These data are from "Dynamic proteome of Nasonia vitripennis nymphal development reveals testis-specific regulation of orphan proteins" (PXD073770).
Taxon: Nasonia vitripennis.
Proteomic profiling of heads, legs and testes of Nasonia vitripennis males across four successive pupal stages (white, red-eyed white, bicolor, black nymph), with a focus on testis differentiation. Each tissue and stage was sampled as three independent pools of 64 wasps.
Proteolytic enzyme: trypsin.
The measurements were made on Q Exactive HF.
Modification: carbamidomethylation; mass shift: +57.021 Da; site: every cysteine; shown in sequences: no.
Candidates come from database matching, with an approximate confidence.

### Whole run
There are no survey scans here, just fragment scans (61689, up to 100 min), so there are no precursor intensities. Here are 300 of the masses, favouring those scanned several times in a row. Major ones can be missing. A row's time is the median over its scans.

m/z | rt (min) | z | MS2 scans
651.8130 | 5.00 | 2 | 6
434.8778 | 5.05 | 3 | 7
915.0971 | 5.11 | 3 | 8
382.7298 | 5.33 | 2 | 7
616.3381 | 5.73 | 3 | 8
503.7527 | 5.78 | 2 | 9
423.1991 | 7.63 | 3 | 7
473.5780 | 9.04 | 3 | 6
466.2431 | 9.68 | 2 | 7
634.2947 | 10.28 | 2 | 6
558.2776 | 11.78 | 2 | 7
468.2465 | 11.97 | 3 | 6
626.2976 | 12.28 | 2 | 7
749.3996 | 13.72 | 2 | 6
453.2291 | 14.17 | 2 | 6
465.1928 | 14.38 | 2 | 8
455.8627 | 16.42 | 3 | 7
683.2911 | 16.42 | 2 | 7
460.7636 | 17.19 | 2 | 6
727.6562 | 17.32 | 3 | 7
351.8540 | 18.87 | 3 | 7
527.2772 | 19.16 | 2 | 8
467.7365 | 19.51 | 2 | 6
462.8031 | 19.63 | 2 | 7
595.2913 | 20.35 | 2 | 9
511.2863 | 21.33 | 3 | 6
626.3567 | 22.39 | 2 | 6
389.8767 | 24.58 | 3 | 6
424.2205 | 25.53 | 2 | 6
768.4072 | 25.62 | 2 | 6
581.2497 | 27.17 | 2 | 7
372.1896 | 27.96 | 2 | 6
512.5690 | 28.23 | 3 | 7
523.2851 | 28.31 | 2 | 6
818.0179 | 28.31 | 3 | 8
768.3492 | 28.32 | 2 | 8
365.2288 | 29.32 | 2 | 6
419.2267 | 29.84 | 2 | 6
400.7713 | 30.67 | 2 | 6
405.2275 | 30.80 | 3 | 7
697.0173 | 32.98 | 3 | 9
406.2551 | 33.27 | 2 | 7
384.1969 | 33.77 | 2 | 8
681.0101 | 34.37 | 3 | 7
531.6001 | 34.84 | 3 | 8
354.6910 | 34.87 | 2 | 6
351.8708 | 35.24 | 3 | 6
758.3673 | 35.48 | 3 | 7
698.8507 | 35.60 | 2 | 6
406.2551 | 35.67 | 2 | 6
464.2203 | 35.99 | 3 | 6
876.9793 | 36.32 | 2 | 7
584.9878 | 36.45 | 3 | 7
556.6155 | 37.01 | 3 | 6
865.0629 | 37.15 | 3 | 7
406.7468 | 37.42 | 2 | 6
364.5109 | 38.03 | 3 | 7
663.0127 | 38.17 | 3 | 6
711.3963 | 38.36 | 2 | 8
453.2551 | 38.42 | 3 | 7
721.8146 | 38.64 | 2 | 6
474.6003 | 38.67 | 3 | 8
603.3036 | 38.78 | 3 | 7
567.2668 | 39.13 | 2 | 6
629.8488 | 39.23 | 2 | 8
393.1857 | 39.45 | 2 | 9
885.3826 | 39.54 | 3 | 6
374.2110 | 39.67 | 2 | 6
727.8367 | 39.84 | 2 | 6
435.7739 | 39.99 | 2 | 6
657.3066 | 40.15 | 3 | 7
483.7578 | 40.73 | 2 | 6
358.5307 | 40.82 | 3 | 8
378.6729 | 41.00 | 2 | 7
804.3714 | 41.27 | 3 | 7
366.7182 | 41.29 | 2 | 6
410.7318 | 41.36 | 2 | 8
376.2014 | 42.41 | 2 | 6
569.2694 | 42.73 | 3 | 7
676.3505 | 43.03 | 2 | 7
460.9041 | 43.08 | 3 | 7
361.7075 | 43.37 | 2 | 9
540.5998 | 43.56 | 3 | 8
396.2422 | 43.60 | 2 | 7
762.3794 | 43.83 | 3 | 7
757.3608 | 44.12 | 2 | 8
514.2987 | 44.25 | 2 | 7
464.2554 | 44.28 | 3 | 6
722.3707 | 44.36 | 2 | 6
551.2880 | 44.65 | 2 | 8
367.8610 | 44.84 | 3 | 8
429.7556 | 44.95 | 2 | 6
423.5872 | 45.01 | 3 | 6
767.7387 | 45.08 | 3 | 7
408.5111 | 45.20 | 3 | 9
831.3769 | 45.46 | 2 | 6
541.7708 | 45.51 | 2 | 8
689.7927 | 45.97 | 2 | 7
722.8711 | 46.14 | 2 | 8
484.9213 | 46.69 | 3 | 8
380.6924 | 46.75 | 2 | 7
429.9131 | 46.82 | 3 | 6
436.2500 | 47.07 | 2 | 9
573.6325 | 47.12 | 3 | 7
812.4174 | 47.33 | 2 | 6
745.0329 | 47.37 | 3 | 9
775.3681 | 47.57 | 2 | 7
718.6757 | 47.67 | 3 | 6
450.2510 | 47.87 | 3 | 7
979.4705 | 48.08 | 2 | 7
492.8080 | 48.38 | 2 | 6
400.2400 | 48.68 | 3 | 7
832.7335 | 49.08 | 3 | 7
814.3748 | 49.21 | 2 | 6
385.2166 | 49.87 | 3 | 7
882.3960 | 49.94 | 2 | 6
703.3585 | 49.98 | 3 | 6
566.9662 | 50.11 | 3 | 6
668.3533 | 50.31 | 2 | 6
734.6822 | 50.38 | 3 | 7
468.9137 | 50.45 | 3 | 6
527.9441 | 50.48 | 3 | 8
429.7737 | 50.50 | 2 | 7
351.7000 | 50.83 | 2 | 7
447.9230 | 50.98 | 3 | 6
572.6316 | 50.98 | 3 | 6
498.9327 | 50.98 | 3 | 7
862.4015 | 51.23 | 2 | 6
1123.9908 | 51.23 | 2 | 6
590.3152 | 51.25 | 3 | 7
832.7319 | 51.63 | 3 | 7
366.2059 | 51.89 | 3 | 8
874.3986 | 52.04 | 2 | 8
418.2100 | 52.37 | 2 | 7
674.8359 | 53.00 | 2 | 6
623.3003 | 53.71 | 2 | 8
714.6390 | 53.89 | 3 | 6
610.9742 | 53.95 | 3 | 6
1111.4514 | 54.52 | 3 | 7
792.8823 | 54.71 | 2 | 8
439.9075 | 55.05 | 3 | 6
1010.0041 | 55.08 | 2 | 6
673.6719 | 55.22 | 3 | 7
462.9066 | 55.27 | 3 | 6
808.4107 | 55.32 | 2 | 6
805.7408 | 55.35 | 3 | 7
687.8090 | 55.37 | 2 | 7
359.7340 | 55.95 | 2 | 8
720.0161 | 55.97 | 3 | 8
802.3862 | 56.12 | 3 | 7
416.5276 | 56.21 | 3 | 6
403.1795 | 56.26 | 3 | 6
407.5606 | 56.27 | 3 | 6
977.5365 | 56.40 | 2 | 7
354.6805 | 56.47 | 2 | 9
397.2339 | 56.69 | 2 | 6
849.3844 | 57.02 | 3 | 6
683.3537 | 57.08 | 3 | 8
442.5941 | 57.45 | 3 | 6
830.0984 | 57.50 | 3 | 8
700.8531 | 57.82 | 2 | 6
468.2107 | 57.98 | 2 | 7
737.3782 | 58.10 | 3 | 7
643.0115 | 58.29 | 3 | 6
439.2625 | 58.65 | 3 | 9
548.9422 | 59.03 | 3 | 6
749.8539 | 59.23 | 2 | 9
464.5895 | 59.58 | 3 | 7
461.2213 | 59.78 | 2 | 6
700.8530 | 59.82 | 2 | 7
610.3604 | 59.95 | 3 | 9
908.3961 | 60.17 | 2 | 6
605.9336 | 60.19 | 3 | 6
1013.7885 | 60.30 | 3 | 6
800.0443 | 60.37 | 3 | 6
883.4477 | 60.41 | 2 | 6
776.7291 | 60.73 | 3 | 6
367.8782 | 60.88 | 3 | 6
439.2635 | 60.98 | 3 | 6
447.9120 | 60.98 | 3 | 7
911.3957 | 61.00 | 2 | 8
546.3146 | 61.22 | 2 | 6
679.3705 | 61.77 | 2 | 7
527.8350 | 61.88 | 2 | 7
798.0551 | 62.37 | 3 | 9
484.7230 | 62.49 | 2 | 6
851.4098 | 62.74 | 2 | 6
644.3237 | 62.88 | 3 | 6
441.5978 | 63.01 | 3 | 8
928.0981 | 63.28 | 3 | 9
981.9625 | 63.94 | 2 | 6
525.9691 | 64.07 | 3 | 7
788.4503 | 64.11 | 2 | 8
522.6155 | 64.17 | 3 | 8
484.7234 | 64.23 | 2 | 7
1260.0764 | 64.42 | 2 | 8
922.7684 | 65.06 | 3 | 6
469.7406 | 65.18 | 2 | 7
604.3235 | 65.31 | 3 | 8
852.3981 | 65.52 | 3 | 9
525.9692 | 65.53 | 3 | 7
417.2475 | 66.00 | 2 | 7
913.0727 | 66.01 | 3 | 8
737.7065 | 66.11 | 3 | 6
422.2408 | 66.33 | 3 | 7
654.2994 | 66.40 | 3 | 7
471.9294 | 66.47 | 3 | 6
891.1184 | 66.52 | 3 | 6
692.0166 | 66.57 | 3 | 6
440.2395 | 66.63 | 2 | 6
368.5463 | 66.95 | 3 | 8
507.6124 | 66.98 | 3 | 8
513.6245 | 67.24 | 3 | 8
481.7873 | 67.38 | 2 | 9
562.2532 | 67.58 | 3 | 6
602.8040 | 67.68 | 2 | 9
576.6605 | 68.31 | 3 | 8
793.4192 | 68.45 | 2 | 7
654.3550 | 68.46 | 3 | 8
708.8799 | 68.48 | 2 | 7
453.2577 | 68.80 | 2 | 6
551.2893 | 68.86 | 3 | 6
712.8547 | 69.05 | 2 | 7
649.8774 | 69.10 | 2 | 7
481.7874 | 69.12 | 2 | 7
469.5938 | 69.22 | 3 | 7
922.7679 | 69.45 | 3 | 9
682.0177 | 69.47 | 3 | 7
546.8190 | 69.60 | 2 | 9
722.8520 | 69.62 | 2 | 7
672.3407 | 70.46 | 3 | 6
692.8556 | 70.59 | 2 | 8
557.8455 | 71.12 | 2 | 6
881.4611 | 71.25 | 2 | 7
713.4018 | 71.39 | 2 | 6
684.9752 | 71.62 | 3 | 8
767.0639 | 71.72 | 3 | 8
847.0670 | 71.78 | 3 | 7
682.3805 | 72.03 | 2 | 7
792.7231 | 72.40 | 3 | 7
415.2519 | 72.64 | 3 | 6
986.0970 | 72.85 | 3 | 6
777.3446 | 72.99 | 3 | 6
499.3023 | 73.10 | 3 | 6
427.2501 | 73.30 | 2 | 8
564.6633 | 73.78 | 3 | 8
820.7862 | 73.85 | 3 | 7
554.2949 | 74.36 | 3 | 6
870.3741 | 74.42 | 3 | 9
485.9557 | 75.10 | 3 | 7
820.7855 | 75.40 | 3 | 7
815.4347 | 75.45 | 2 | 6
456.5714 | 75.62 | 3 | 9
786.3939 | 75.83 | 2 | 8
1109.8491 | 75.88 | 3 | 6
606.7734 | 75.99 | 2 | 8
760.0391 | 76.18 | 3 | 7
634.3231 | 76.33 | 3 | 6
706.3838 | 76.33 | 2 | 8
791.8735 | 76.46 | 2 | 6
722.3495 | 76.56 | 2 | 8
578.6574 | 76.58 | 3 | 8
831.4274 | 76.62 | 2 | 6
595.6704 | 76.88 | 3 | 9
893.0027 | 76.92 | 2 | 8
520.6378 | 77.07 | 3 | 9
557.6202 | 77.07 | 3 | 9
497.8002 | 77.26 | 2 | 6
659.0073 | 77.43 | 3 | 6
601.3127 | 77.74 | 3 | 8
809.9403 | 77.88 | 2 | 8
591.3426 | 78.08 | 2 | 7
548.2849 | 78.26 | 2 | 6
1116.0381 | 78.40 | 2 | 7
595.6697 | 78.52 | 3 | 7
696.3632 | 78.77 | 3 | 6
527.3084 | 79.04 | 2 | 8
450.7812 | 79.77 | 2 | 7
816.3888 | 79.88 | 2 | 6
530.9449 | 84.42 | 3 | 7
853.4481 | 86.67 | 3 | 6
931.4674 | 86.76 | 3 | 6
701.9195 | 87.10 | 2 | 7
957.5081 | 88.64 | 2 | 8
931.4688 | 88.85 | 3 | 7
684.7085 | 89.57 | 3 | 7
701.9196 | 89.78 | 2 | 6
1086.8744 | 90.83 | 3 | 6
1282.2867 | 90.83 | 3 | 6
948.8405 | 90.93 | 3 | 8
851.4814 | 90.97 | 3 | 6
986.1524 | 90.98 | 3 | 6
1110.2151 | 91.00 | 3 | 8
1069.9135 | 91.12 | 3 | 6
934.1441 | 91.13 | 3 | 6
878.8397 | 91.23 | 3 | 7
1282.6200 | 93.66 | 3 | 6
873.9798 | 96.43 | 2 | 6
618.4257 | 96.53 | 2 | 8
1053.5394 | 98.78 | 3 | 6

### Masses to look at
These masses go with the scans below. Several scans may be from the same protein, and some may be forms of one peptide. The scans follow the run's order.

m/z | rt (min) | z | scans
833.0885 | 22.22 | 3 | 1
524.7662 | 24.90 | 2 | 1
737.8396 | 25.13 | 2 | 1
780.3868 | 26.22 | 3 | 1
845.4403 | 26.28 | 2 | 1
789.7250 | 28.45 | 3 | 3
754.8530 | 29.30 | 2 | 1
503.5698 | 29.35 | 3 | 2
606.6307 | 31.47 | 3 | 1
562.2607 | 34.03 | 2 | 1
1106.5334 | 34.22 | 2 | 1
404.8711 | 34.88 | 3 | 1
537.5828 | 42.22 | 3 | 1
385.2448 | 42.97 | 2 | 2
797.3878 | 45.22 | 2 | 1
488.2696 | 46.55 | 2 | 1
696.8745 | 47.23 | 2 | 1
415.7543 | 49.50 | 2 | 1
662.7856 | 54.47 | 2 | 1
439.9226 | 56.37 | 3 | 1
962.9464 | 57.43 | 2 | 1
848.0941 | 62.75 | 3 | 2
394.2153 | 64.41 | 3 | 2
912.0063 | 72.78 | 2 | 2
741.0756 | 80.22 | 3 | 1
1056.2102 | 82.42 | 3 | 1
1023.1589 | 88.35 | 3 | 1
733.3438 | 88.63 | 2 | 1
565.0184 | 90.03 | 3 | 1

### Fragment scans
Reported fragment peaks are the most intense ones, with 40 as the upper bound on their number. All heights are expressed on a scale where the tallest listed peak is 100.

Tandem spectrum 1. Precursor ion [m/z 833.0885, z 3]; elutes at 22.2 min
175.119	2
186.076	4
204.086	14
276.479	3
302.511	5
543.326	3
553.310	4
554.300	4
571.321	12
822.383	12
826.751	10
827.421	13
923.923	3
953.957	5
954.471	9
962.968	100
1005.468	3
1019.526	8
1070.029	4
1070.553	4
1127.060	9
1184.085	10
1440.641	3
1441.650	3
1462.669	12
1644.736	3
Identified fragments: y19(2+) = 962.968; b16-17(2+) = 822.383; b5 = 571.321; y23(2+) = 1184.085; p-17(3+) = 826.751; y22(2+) = 1127.060; y19-17(2+) = 954.471; y20(2+) = 1019.526; y19-18(2+) = 953.957; b5-17 = 554.300; y21(2+) = 1070.029; b5-18 = 553.310; a5 = 543.326; y1 = 175.119
First choice: KNNTIPTSNNVTSSTTAATSSSRR selected as M+2 (confidence 90%)

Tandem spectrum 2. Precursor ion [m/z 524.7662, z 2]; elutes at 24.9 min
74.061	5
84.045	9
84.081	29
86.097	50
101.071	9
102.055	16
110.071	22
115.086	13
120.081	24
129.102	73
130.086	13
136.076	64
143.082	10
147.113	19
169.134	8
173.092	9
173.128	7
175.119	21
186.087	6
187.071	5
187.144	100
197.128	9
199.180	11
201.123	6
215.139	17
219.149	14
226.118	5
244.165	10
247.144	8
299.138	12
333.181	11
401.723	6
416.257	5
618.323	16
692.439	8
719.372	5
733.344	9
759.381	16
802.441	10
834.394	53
Identified fragments: a2 = 187.144; y7 = 834.394; Imm-L/I = 86.097; y1 = 175.119; b2 = 215.139; y5 = 618.323; y6 = 733.344; b2-18 = 197.128; Imm-Q = 101.071; Imm-Q-17 = 84.045; y3 = 416.257; a1 = 74.061
First choice: TITDSDQIR (confidence 99%)

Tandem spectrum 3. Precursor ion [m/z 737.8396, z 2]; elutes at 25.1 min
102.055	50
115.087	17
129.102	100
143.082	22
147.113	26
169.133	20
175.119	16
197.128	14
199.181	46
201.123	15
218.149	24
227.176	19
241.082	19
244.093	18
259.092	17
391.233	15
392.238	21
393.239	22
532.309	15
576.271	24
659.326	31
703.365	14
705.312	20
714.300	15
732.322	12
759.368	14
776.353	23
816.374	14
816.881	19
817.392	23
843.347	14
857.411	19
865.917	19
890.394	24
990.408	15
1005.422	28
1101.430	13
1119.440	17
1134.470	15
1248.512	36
Identified fragments: Imm-E = 102.055; a2 = 199.181; y11 = 1248.512; y9 = 1005.422; y8 = 890.394; y5 = 576.271; y7 = 776.353; y6 = 705.312; b2 = 227.176; y1 = 175.119; y10 = 1134.470
First choice: LLNEDNAEANSER (confidence 99%)

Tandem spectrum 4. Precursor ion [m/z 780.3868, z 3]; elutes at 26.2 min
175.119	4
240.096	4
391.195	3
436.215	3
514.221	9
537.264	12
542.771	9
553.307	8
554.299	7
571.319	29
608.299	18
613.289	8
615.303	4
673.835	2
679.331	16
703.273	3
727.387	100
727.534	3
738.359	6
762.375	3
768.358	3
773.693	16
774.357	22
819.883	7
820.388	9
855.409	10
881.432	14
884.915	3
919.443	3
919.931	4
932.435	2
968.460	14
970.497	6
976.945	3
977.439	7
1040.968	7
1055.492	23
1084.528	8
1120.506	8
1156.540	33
Identified fragments: y12 = 1156.540; b5 = 571.319; y11 = 1055.492; y6 = 608.299; y7 = 679.331; y9 = 881.432; y10 = 968.460; y5 = 537.264; b10(2+) = 542.771; internal-PTSNN = 514.221; b5-18 = 553.307; b10 = 1084.528; internal-PTSNNV = 613.289; b5-17 = 554.299; b9 = 970.497; y1 = 175.119; y18(2+) = 884.915; y4 = 436.215; y8-18 = 762.375
First choice: KNNTIPTSNNVTSSTTAATSSSR (confidence 99%)

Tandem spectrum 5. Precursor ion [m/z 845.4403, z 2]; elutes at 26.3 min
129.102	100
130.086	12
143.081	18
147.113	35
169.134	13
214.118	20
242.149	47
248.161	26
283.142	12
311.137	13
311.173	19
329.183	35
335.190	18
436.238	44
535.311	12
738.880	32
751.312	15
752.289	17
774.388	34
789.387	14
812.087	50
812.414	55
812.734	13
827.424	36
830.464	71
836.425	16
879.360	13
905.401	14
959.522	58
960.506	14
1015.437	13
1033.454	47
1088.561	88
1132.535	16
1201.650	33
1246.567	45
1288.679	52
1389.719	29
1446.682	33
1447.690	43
Identified fragments: y1-18 = 129.102; y9 = 1088.561; y7 = 830.464; y8 = 959.522; y11 = 1288.679; y1 = 147.113; y14(2+) = 774.388; y10 = 1201.650; y13(2+) = 738.880; y12 = 1389.719; y2 = 248.161; b3 = 214.118; b2 = 143.081; p-18(2+) = 836.425; y1-17 = 130.086; b4-18 = 283.142
First choice: AAASTSIEEPVRETTK (confidence 99%)

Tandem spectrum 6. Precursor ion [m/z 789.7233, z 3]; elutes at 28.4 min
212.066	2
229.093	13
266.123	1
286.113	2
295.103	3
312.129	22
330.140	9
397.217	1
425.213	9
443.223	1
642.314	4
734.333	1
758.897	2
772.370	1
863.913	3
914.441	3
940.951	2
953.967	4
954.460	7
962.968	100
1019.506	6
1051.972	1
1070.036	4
Identified fragments: y19(2+) = 962.968; b3-18 = 312.129; b2 = 229.093; b3 = 330.140; b4-18 = 425.213; y19-17(2+) = 954.460; y20(2+) = 1019.506; y21(2+) = 1070.036; y19-18(2+) = 953.967; y18(2+) = 914.441; y17(2+) = 863.913; b2-17 = 212.066; b4 = 443.223
First choice: NNTIPTSNNVTSSTTAATSSSRR (confidence 60%)

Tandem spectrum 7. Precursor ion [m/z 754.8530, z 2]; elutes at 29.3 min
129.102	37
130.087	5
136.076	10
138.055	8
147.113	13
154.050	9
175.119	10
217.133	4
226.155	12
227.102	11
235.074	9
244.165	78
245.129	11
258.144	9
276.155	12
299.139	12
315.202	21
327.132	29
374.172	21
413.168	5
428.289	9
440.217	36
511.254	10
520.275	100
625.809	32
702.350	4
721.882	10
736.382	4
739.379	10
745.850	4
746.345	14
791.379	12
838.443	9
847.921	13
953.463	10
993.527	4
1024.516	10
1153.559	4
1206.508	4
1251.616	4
Identified fragments: y11(2+) = 625.809; p-17(2+) = 746.345; y9 = 1024.516; y6 = 739.379; y1 = 175.119; y7 = 838.443; p-18(2+) = 745.850; y10 = 1153.559
First choice: EEPEADVNAEHLR (confidence 99%)

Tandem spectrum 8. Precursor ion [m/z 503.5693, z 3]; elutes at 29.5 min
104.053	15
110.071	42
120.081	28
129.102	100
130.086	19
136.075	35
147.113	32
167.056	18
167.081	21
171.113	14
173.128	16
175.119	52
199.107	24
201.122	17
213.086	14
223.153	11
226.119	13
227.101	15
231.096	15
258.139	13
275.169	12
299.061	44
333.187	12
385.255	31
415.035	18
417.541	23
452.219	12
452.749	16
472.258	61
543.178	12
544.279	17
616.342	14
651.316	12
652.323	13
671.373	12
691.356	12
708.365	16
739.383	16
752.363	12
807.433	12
Identified fragments: y1 = 175.119; Imm-H = 110.071; y11(3+) = 417.541; y6 = 739.383; a2 = 231.096
First choice: EEPEADVNAEHLR (confidence 60%)

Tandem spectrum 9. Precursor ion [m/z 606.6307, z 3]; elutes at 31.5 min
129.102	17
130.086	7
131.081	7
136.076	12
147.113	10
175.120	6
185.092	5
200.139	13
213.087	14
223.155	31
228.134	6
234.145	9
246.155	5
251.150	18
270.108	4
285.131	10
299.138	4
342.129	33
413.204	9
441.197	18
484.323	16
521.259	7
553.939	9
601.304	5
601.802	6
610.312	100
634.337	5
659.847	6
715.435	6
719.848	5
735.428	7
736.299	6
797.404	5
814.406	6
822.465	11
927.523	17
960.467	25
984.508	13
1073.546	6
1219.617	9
Identified fragments: y12(2+) = 610.312; internal-PDE = 342.129; internal-PDEV = 441.197; y4 = 484.323; y8 = 822.465; y16(3+) = 553.939; y12 = 1219.617; y7 = 735.428; a2 = 131.081; y13(2+) = 659.847; y1 = 175.120; y12-17(2+) = 601.802; a3 = 228.134; y12-18(2+) = 601.304; internal-PGD = 270.108
First choice: SAPDEVPGDQSGGHPVIR (confidence 90%)

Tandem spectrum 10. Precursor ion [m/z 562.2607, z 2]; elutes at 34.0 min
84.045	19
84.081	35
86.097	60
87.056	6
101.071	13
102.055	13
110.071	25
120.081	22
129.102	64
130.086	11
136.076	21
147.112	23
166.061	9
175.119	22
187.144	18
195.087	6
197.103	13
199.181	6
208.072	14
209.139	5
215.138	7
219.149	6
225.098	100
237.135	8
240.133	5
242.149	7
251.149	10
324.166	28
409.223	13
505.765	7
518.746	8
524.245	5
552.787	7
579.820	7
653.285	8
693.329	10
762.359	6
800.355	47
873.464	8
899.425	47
Identified fragments: b2 = 225.098; y6 = 800.355; y7 = 899.425; b3 = 324.166; Imm-H = 110.071; y1 = 175.119; Imm-F = 120.081; Imm-E-18 = 84.045; y3 = 409.223; Imm-E = 102.055; a2 = 197.103; y8(2+) = 518.746; internal-HV = 237.135; y5 = 653.285; y4 = 524.245; internal-HV-28 = 209.139
First choice: SHVFEDSFR (confidence 99%)

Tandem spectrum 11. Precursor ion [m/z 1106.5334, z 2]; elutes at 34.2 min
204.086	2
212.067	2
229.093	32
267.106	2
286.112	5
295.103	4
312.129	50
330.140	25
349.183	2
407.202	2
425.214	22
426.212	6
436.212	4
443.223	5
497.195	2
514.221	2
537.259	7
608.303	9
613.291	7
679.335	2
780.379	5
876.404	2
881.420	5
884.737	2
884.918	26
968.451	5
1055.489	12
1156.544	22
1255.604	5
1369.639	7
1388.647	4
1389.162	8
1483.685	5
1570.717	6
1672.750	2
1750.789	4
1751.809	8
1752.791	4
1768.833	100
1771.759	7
Identified fragments: y18 = 1768.833; b3-18 = 312.129; b2 = 229.093; y18(2+) = 884.918; b3 = 330.140; b11 = 1156.544; b4-18 = 425.214; y11 = 1055.489; y6 = 608.303; y18-17 = 1751.809; y14 = 1369.639; y5 = 537.259; internal-PTSNNV = 613.291; y16 = 1570.717; y15 = 1483.685; b4 = 443.223; y13 = 1255.604; y10 = 968.451; y8 = 780.379; y9 = 881.420; y4 = 436.212; y18-18 = 1750.789; internal-PTSNN = 514.221; b2-17 = 212.067; y18-17(2+) = 876.404; y7 = 679.335; y3 = 349.183
First choice: NNTIPTSNNVTSSTTAATSSSR selected as M+1 (confidence 99%)

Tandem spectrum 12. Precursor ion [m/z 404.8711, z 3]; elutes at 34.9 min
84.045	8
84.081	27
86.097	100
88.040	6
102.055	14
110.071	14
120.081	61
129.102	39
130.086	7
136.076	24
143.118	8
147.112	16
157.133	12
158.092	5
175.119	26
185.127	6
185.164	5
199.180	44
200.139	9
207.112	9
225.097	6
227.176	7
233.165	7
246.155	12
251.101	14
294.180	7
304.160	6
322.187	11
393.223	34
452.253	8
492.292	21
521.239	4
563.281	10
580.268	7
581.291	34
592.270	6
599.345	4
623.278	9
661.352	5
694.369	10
Identified fragments: Imm-F = 120.081; y3 = 393.223; Imm-K-17 = 84.081; y1 = 175.119; Imm-Y = 136.076; y4 = 492.292; Imm-E = 102.055; a2 = 251.101; y2 = 246.155; Imm-E-18 = 84.045; a1 = 88.040; b5 = 592.270; y1-17 = 158.092; b4 = 521.239
First choice: DYKNAEVFAR (confidence 99%)

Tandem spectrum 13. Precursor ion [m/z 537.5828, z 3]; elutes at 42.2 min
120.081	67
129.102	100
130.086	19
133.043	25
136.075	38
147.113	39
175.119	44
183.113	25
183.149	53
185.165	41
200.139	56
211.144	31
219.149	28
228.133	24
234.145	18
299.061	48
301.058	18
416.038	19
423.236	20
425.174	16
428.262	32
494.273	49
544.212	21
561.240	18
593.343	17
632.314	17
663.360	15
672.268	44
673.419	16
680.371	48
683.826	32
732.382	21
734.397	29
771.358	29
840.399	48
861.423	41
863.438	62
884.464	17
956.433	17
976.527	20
Identified fragments: Imm-F = 120.081; y4 = 494.273; y6 = 680.371; y7 = 840.399; y1 = 175.119; b6 = 672.268; Imm-Y = 136.075; Imm-C(cam) = 133.043; b5 = 544.212; y3 = 423.236; y5 = 593.343
First choice: AHDGYQVCSVAFTR (confidence 99%)

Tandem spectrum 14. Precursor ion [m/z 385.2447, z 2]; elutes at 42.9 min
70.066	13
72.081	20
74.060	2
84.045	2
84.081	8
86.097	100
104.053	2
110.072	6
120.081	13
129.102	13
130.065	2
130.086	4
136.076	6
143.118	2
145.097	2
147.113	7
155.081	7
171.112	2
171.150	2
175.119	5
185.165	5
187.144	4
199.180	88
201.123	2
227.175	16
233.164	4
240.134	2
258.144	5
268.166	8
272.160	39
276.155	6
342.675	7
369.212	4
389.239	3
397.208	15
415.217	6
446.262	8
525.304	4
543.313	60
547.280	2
Identified fragments: Imm-L/I = 86.097; a2 = 199.180; y5 = 543.313; y5(2+) = 272.160; b2 = 227.175; internal-PGLE = 397.208; Imm-P = 70.066; y1-18 = 129.102; y4 = 446.262; internal-IPG = 268.166; Imm-K-17 = 84.081; y1 = 147.113; internal-PG = 155.081; y2 = 276.155; y2-18 = 258.144; y5-18 = 525.304; y1-17 = 130.086; y3 = 389.239; internal-GL = 171.112; internal-GL-28 = 143.118; Imm-E-18 = 84.045
First choice: LIPGLEK (confidence 99%)

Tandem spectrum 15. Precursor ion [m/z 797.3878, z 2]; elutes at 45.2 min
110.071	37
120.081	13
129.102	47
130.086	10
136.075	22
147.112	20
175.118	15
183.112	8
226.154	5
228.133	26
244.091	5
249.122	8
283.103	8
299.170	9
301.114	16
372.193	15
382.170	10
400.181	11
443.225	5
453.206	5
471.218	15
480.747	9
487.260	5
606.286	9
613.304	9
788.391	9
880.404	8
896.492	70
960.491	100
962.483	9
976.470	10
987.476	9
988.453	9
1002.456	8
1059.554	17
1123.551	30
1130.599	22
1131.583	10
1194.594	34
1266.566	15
Identified fragments: y10 = 960.491; y10-64 = 896.492; y12 = 1194.594; y11 = 1123.551; internal-AGV = 228.133; Imm-Y = 136.075; y11-64 = 1059.554; b4 = 301.114; b6 = 471.218; y1 = 175.118; b5 = 400.181; b5-18 = 382.170; y10(2+) = 480.747; internal-AGVA = 299.170; b4-18 = 283.103; b3 = 244.091; b6-18 = 453.206; a6 = 443.225
First choice: GDAGVAYPATM[Oxidation]AGAGLR (confidence 90%)

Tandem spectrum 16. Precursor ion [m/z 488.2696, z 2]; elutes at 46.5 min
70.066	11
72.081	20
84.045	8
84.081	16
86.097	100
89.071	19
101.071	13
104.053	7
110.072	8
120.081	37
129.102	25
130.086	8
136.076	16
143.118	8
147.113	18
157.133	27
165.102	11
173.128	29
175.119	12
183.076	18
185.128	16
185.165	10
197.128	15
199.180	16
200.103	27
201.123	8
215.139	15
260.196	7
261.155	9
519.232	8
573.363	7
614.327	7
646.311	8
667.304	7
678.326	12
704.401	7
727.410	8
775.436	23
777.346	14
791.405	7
Identified fragments: Imm-L/I = 86.097; b2 = 200.103; y1-18 = 129.102; y7 = 775.436; y1 = 147.113; b2-17 = 183.076; Imm-K-17 = 84.081; Imm-Q = 101.071; Imm-E-18 = 84.045; y1-17 = 130.086; y6 = 704.401; y2 = 260.196; y5 = 573.363; Imm-M = 104.053
First choice: AQAMLEALK selected as M+1 (confidence 80%)

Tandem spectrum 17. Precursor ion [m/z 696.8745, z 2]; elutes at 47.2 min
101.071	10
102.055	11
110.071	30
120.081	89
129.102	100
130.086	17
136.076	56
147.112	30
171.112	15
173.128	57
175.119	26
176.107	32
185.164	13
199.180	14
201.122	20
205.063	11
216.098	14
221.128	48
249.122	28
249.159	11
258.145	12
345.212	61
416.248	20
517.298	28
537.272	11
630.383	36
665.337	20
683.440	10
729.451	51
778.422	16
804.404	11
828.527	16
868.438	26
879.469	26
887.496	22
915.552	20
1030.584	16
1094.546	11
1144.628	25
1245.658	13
Identified fragments: y1-18 = 129.102; Imm-F = 120.081; y3 = 345.212; y7 = 729.451; a2 = 221.128; y6 = 630.383; y1 = 147.112; y5 = 517.298; b2 = 249.122; y11 = 1144.628; y4 = 416.248; y9 = 915.552; y1-17 = 130.086; y10 = 1030.584; y8 = 828.527; internal-TN = 216.098; y12 = 1245.658
First choice: FTNDSVVITAPTK (confidence 99%)

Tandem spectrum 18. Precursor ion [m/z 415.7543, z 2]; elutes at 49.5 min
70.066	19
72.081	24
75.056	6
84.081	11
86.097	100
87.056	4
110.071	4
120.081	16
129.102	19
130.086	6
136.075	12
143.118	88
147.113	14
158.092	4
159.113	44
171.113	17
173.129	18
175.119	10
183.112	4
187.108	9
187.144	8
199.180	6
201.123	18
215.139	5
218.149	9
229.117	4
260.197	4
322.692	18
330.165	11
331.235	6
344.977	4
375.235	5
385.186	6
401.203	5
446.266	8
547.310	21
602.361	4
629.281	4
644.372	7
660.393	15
Identified fragments: Imm-L/I = 86.097; a2 = 143.118; y5 = 547.310; y1-18 = 129.102; y2-17 = 201.123; b2 = 171.113; y6 = 660.393; y1 = 147.113; internal-ITD = 330.165; Imm-K-17 = 84.081; y2 = 218.149; y4 = 446.266; internal-IT-28 = 187.144; y3 = 331.235; y1-17 = 130.086; internal-TDLA = 401.203; internal-IT = 215.139; internal-DL = 229.117
First choice: GIITDLAK (confidence 99%)

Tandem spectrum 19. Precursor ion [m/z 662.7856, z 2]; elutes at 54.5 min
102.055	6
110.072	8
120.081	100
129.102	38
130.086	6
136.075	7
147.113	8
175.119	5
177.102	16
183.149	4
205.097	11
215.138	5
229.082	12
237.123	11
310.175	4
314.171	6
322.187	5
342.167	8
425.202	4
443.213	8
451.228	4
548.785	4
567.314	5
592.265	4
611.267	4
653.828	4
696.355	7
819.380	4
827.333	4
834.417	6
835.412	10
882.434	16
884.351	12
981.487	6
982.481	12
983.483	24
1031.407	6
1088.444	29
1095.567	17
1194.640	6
Identified fragments: Imm-F = 120.081; b10 = 1088.444; internal-GF-28 = 177.102; b8 = 884.351; y2 = 237.123; internal-GF = 205.097; Imm-H = 110.072; Imm-E = 102.055; b3 = 322.187; b7 = 827.333; b4 = 451.228; b5 = 611.267
First choice: AIHECSEGFGFA (confidence 99%)

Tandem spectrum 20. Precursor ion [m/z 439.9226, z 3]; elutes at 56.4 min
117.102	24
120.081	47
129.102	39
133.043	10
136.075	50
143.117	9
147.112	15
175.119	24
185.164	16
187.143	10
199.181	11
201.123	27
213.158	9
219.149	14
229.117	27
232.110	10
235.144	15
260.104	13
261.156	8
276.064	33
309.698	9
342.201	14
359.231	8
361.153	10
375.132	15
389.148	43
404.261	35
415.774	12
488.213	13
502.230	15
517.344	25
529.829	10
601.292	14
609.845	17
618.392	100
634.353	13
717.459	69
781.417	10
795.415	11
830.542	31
Identified fragments: y5 = 618.392; y6 = 717.459; internal-CDL = 389.148; y3 = 404.261; internal-CD = 276.064; y7 = 830.542; internal-VT = 201.123; internal-DL = 229.117; y4 = 517.344; y1 = 175.119; y10(2+) = 609.845; internal-LV-28 = 185.164; internal-CDLL = 502.230; b3 = 375.132; internal-DLL = 342.201; b5 = 601.292; b2 = 260.104; b4 = 488.213; y7(2+) = 415.774; a2 = 232.110; Imm-C(cam) = 133.043; y9(2+) = 529.829; y5(2+) = 309.698; internal-LV = 213.158; y6(2+) = 359.231
First choice: VCDLLVTITKR (confidence 99%)

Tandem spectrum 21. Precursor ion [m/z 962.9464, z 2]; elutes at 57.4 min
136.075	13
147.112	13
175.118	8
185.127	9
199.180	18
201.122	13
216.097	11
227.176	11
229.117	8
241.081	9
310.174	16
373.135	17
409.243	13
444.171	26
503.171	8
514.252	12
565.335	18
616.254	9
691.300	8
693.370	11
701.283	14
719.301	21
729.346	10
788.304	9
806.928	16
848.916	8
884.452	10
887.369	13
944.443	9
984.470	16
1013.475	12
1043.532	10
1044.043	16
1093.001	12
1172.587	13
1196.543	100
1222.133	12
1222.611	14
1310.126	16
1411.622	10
Identified fragments: y10 = 1196.543; y5 = 565.335; a2 = 199.180; y2 = 310.174; y8 = 984.470; Imm-Y = 136.075; y1 = 147.112; y3 = 409.243; internal-LD-28 = 201.122; b5 = 514.252; b2 = 227.176; internal-SQ = 216.097; b7 = 729.346; y12 = 1411.622; internal-LD = 229.117
First choice: LLDGDSQPDCCVGVVYK (confidence 99%)

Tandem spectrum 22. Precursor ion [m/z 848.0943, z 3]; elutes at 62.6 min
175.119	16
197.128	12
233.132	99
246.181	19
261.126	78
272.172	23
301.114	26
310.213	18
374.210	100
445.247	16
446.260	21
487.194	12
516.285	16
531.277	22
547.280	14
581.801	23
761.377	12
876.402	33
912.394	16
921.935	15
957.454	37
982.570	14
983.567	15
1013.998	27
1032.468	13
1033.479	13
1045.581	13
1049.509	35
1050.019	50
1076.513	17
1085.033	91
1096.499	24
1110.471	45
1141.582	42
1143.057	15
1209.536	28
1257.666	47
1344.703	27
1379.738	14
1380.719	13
Identified fragments: b3 = 374.210; a2 = 233.132; y21(2+) = 1085.033; b2 = 261.126; y20(2+) 13C = 1050.019; y12 = 1257.666; y22(2+) = 1141.582; y18(2+) = 957.454; y20(2+) = 1049.509; y19(2+) = 1013.998; y13 = 1344.703; y4 = 446.260; y2 = 246.181; b3-64 = 310.213; y21-17(2+) = 1076.513; b4 = 445.247; b5 = 516.285; y17(2+) = 921.935; y10 = 1045.581; b2-64 = 197.128
First choice: M[Oxidation]LIAAIASCNHSPDAQSTLVAEVK (confidence 90%)

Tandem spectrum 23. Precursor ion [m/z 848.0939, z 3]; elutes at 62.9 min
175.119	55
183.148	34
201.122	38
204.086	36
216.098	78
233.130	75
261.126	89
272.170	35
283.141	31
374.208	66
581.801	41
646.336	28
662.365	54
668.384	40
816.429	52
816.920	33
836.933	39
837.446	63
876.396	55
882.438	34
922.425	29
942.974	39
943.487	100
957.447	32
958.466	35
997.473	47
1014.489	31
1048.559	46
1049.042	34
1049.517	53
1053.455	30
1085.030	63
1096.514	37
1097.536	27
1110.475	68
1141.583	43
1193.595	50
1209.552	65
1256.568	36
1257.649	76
Same precursor as scan 22 and at about the same time. The peaks in common include scan 22's b2, b3, y12, y18(2+), y20(2+), y21(2+) and y22(2+).
Identified fragments: b2 = 261.126; y12 = 1257.649; a2 = 233.130; b3 = 374.208; y21(2+) = 1085.030; y20(2+) = 1049.517; y22(2+) = 1141.583; y18(2+) = 957.447
First choice: M[Oxidation]LIAAIASCNHSPDAQSTLVAEVK (confidence 60%)

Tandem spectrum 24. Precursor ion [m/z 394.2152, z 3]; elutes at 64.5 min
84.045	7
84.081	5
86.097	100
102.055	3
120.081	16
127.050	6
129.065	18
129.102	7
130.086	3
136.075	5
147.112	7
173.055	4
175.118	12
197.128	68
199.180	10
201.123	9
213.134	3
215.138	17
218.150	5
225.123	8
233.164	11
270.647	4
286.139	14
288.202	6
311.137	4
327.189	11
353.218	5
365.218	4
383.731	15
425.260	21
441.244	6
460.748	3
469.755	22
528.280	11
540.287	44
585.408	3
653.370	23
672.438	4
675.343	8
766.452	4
Identified fragments: Imm-L/I = 86.097; y4 = 540.287; y5 = 653.370; y8(2+) = 469.755; y3 = 425.260; a2 = 215.138; y6(2+) = 383.731; internal-IGD = 286.139; y1 = 175.118; y5(2+) = 327.189; b2-18 = 225.123; Imm-E-18 = 84.045; y2 = 288.202; y7(2+) = 441.244; y6 = 766.452; internal-GD = 173.055; y4(2+) = 270.647; a1 = 102.055; y8-18(2+) = 460.748; y3(2+) = 213.134
First choice: EIGDLIDHLR (confidence 99%)

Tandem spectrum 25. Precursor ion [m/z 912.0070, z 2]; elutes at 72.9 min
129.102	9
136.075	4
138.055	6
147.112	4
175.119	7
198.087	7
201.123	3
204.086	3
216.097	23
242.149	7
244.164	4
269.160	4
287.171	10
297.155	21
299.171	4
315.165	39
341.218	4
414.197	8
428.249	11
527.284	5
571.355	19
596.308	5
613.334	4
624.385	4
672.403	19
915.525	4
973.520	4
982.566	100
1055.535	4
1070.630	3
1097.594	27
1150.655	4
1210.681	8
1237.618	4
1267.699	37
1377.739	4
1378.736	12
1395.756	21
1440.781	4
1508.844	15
Identified fragments: y9 = 982.566; b3 = 315.165; y12 = 1267.699; y10 = 1097.594; b2 = 216.097; y13 = 1395.756; b3-18 = 297.155; y6 = 672.403; y5 = 571.355; y14 = 1508.844; y13-17 = 1378.736; b4 = 428.249; a3 = 287.171; y11 = 1210.681; internal-QGLD = 414.197; b2-18 = 198.087; y1 = 175.119; internal-IQ = 242.149; b6-17 = 596.308; y13-18 = 1377.739; internal-IQG = 299.171; b6 = 613.334; internal-VIQ = 341.218; internal-TV = 201.123
First choice: NTVIQGLDPNVTPSIVR (confidence 99%)

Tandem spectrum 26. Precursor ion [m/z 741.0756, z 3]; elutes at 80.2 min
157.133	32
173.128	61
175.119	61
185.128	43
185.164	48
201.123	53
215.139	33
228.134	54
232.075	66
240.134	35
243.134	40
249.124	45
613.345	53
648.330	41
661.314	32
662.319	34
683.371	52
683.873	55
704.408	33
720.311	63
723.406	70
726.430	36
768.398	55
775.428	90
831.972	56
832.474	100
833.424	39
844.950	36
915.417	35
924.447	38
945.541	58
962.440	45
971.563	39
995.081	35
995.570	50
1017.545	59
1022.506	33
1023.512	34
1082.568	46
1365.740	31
Identified fragments: y15(2+) 13C = 832.474; y14(2+) = 775.428; b2 = 232.075; y17(2+) = 945.541; y15(2+) = 831.972; y12(2+) 13C = 683.873; y12(2+) = 683.371; y18(2+) = 995.081; y12 = 1365.740
First choice: ACVNLLAIPVDRDALHALMK selected as M+1 (confidence 85%)

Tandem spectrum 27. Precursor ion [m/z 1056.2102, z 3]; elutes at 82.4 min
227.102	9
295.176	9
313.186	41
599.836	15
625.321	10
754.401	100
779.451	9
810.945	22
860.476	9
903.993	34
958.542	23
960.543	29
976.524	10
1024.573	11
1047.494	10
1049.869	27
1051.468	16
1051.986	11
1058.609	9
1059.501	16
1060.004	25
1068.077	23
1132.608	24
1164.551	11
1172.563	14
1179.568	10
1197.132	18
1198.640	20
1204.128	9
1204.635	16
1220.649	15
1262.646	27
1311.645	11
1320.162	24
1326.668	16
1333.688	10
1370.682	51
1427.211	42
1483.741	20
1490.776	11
Identified fragments: y13(2+) = 754.401; y24(2+) = 1370.682; y25(2+) = 1427.211; b3 = 313.186; y16(2+) = 903.993; y17(2+) = 960.543; p-18(3+) = 1049.869; y22(2+) = 1262.646; y23(2+) = 1320.162; y20(2+) = 1132.608; y19(2+) = 1068.077; y14(2+) = 810.945; y26(2+) = 1483.741; y21(2+) = 1197.132; y10(2+) = 599.836; y13-17 = 1490.776; y18(2+) = 1024.573; y23-17(2+) = 1311.645; b6-17 = 625.321; b3-18 = 295.176; y15(2+) = 860.476
First choice: QAILTDMEESQISVLPPDLAQEAQNLRR selected as M+1 (confidence 99%)

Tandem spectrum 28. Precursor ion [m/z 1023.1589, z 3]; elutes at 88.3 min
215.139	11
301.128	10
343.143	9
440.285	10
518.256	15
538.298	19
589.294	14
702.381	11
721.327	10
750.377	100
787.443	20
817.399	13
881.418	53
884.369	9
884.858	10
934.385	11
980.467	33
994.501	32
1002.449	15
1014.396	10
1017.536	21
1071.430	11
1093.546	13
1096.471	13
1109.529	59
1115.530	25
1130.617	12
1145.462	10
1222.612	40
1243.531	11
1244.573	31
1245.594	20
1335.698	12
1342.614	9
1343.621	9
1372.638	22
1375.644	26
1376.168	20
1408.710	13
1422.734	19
Identified fragments: y6 = 750.377; y9 = 1109.529; y7 = 881.418; y10 = 1222.612; y8 = 994.501; b11 = 1244.573; b10 = 1115.530; b12 = 1372.638; y12 = 1422.734; y4 = 538.298; b9 = 1002.449; y11 = 1335.698; b2 = 215.139
First choice: TIDEFTHSALEQCLSLLDLMPDTVYR (confidence 99%)

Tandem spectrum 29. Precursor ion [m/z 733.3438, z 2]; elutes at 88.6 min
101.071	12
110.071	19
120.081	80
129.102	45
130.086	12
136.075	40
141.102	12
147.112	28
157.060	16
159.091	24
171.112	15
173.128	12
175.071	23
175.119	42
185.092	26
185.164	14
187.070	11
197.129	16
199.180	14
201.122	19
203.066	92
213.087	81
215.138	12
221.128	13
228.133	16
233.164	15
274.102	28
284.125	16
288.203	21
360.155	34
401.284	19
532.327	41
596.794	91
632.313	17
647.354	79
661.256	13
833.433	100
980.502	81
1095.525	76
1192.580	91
Identified fragments: y6 = 833.433; b2 = 203.066; y9 = 1192.580; y9(2+) = 596.794; internal-PD = 213.087; y7 = 980.502; Imm-F = 120.081; y5 = 647.354; y8 = 1095.525; y1 = 175.119; y4 = 532.327; internal-PDF = 360.155; b3 = 274.102; internal-PD-28 = 185.092; Imm-W = 159.091; a2 = 175.071; y2 = 288.203; y3 = 401.284; y10(2+) = 632.313; internal-DAP = 284.125; internal-PDFWD = 661.256; internal-DA = 187.070
First choice: SDAPDFWDMILR (confidence 99%)

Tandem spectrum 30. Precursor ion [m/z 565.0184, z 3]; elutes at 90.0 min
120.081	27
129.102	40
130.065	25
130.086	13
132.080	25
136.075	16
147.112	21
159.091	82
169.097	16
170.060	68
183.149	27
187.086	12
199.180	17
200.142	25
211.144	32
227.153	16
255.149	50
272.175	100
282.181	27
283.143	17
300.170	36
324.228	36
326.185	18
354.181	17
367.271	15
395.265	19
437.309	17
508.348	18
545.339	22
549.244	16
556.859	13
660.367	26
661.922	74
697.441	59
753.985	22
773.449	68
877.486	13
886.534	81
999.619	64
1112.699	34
Identified fragments: a2 = 272.175; Imm-W = 159.091; y7 = 886.534; y11(2+) = 661.922; y6 = 773.449; y8 = 999.619; y12(2+) = 697.441; y1-18 = 129.102; b2 = 300.170; internal-PLL = 324.228; y9 = 1112.699; internal-PL = 211.144; internal-PL-28 = 183.149; internal-LAP = 282.181; y5 = 660.367; y13(2+) = 753.985; y4 = 545.339; y1 = 147.112; internal-LAPL = 395.265; internal-PLLL = 437.309; internal-AP = 169.097; y1-17 = 130.086; y9(2+) = 556.859
First choice: WLAPLLLLIDRLEK (confidence 99%)

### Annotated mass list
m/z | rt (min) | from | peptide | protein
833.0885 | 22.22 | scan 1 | KNNTIPTSNNVTSSTTAATSSSRR selected as M+2 | E3 ubiquitin-protein ligase TRIP12 (A0A7M7QLQ5)
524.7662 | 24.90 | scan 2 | TITDSDQIR | Cleavage stimulation factor subunit 1 (A0A7M7PVQ8)
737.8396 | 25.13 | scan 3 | LLNEDNAEANSER | E3 ubiquitin-protein ligase TRIP12 (A0A7M7QLQ5)
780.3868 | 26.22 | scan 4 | KNNTIPTSNNVTSSTTAATSSSR | E3 ubiquitin-protein ligase TRIP12 (A0A7M7QLQ5)
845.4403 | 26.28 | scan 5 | AAASTSIEEPVRETTK | E3 ubiquitin-protein ligase TRIP12 (A0A7M7QLQ5)
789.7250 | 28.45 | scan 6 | NNTIPTSNNVTSSTTAATSSSRR (uncertain) | E3 ubiquitin-protein ligase TRIP12 (A0A7M7QLQ5), if the peptide is right
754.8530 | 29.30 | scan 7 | EEPEADVNAEHLR | E3 ubiquitin-protein ligase TRIP12 (A0A7M7QLQ5)
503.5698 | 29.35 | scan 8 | EEPEADVNAEHLR (uncertain) | E3 ubiquitin-protein ligase TRIP12 (A0A7M7QLQ5), if the peptide is right
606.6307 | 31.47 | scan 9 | SAPDEVPGDQSGGHPVIR | Cleavage stimulation factor subunit 1 (A0A7M7PVQ8)
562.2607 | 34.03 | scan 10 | SHVFEDSFR | E3 ubiquitin-protein ligase TRIP12 (A0A7M7QLQ5)
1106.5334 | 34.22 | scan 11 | NNTIPTSNNVTSSTTAATSSSR selected as M+1 | E3 ubiquitin-protein ligase TRIP12 (A0A7M7QLQ5)
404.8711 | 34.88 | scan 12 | DYKNAEVFAR | E3 ubiquitin-protein ligase TRIP12 (A0A7M7QLQ5)
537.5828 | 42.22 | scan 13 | AHDGYQVCSVAFTR | Cleavage stimulation factor subunit 1 (A0A7M7PVQ8)
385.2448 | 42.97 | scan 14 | LIPGLEK | E3 ubiquitin-protein ligase TRIP12 (A0A7M7QLQ5)
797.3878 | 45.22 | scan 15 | GDAGVAYPATM[Oxidation]AGAGLR | E3 ubiquitin-protein ligase TRIP12 (A0A7M7QLQ5)
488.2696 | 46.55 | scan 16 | AQAMLEALK selected as M+1 (uncertain) | -
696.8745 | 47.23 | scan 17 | FTNDSVVITAPTK | E3 ubiquitin-protein ligase TRIP12 (A0A7M7QLQ5)
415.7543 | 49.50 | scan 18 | GIITDLAK | E3 ubiquitin-protein ligase TRIP12 (A0A7M7QLQ5)
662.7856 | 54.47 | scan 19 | AIHECSEGFGFA | E3 ubiquitin-protein ligase TRIP12 (A0A7M7QLQ5)
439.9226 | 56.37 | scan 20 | VCDLLVTITKR | E3 ubiquitin-protein ligase TRIP12 (A0A7M7QLQ5)
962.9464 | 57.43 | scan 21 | LLDGDSQPDCCVGVVYK | E3 ubiquitin-protein ligase TRIP12 (A0A7M7QLQ5)
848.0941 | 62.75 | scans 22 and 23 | M[Oxidation]LIAAIASCNHSPDAQSTLVAEVK | E3 ubiquitin-protein ligase TRIP12 (A0A7M7QLQ5)
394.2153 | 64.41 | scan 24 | EIGDLIDHLR | E3 ubiquitin-protein ligase TRIP12 (A0A7M7QLQ5)
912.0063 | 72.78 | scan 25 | NTVIQGLDPNVTPSIVR | E3 ubiquitin-protein ligase TRIP12 (A0A7M7QLQ5)
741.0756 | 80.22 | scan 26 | ACVNLLAIPVDRDALHALMK selected as M+1 | E3 ubiquitin-protein ligase TRIP12 (A0A7M7QLQ5)
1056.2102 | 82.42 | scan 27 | QAILTDMEESQISVLPPDLAQEAQNLRR selected as M+1 | E3 ubiquitin-protein ligase TRIP12 (A0A7M7QLQ5)
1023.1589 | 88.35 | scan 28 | TIDEFTHSALEQCLSLLDLMPDTVYR | E3 ubiquitin-protein ligase TRIP12 (A0A7M7QLQ5)
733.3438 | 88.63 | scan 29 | SDAPDFWDMILR | E3 ubiquitin-protein ligase TRIP12 (A0A7M7QLQ5)
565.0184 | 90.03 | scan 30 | WLAPLLLLIDRLEK | E3 ubiquitin-protein ligase TRIP12 (A0A7M7QLQ5)

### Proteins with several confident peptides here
- Scans 1, 3, 4, 5, 7, 10, 11, 12, 14, 15, 17, 18, 19, 20, 21, 22, 24, 25, 26, 27, 28, 29 and 30: 23 peptides of E3 ubiquitin-protein ligase TRIP12 (A0A7M7QLQ5). These scans cover residues 1417-1429, 1508-1560, 1576-1585, 1686-1699, 1834-1870, 1878-1887, 2044-2067, 2187-2210, 2275-2282, 2726-2749, 2949-2961, 3142-3169, 3228-3244, 3449-3460, 3662-3674, 4016-4024 and 4355-4366 of its 4366 residues. Scans 6, 8 and 23 may belong here too.
- Scans 2, 9 and 13: 3 peptides of Cleavage stimulation factor subunit 1 (A0A7M7PVQ8). These scans cover residues 153-170, 216-224 and 306-319 of its 434 residues.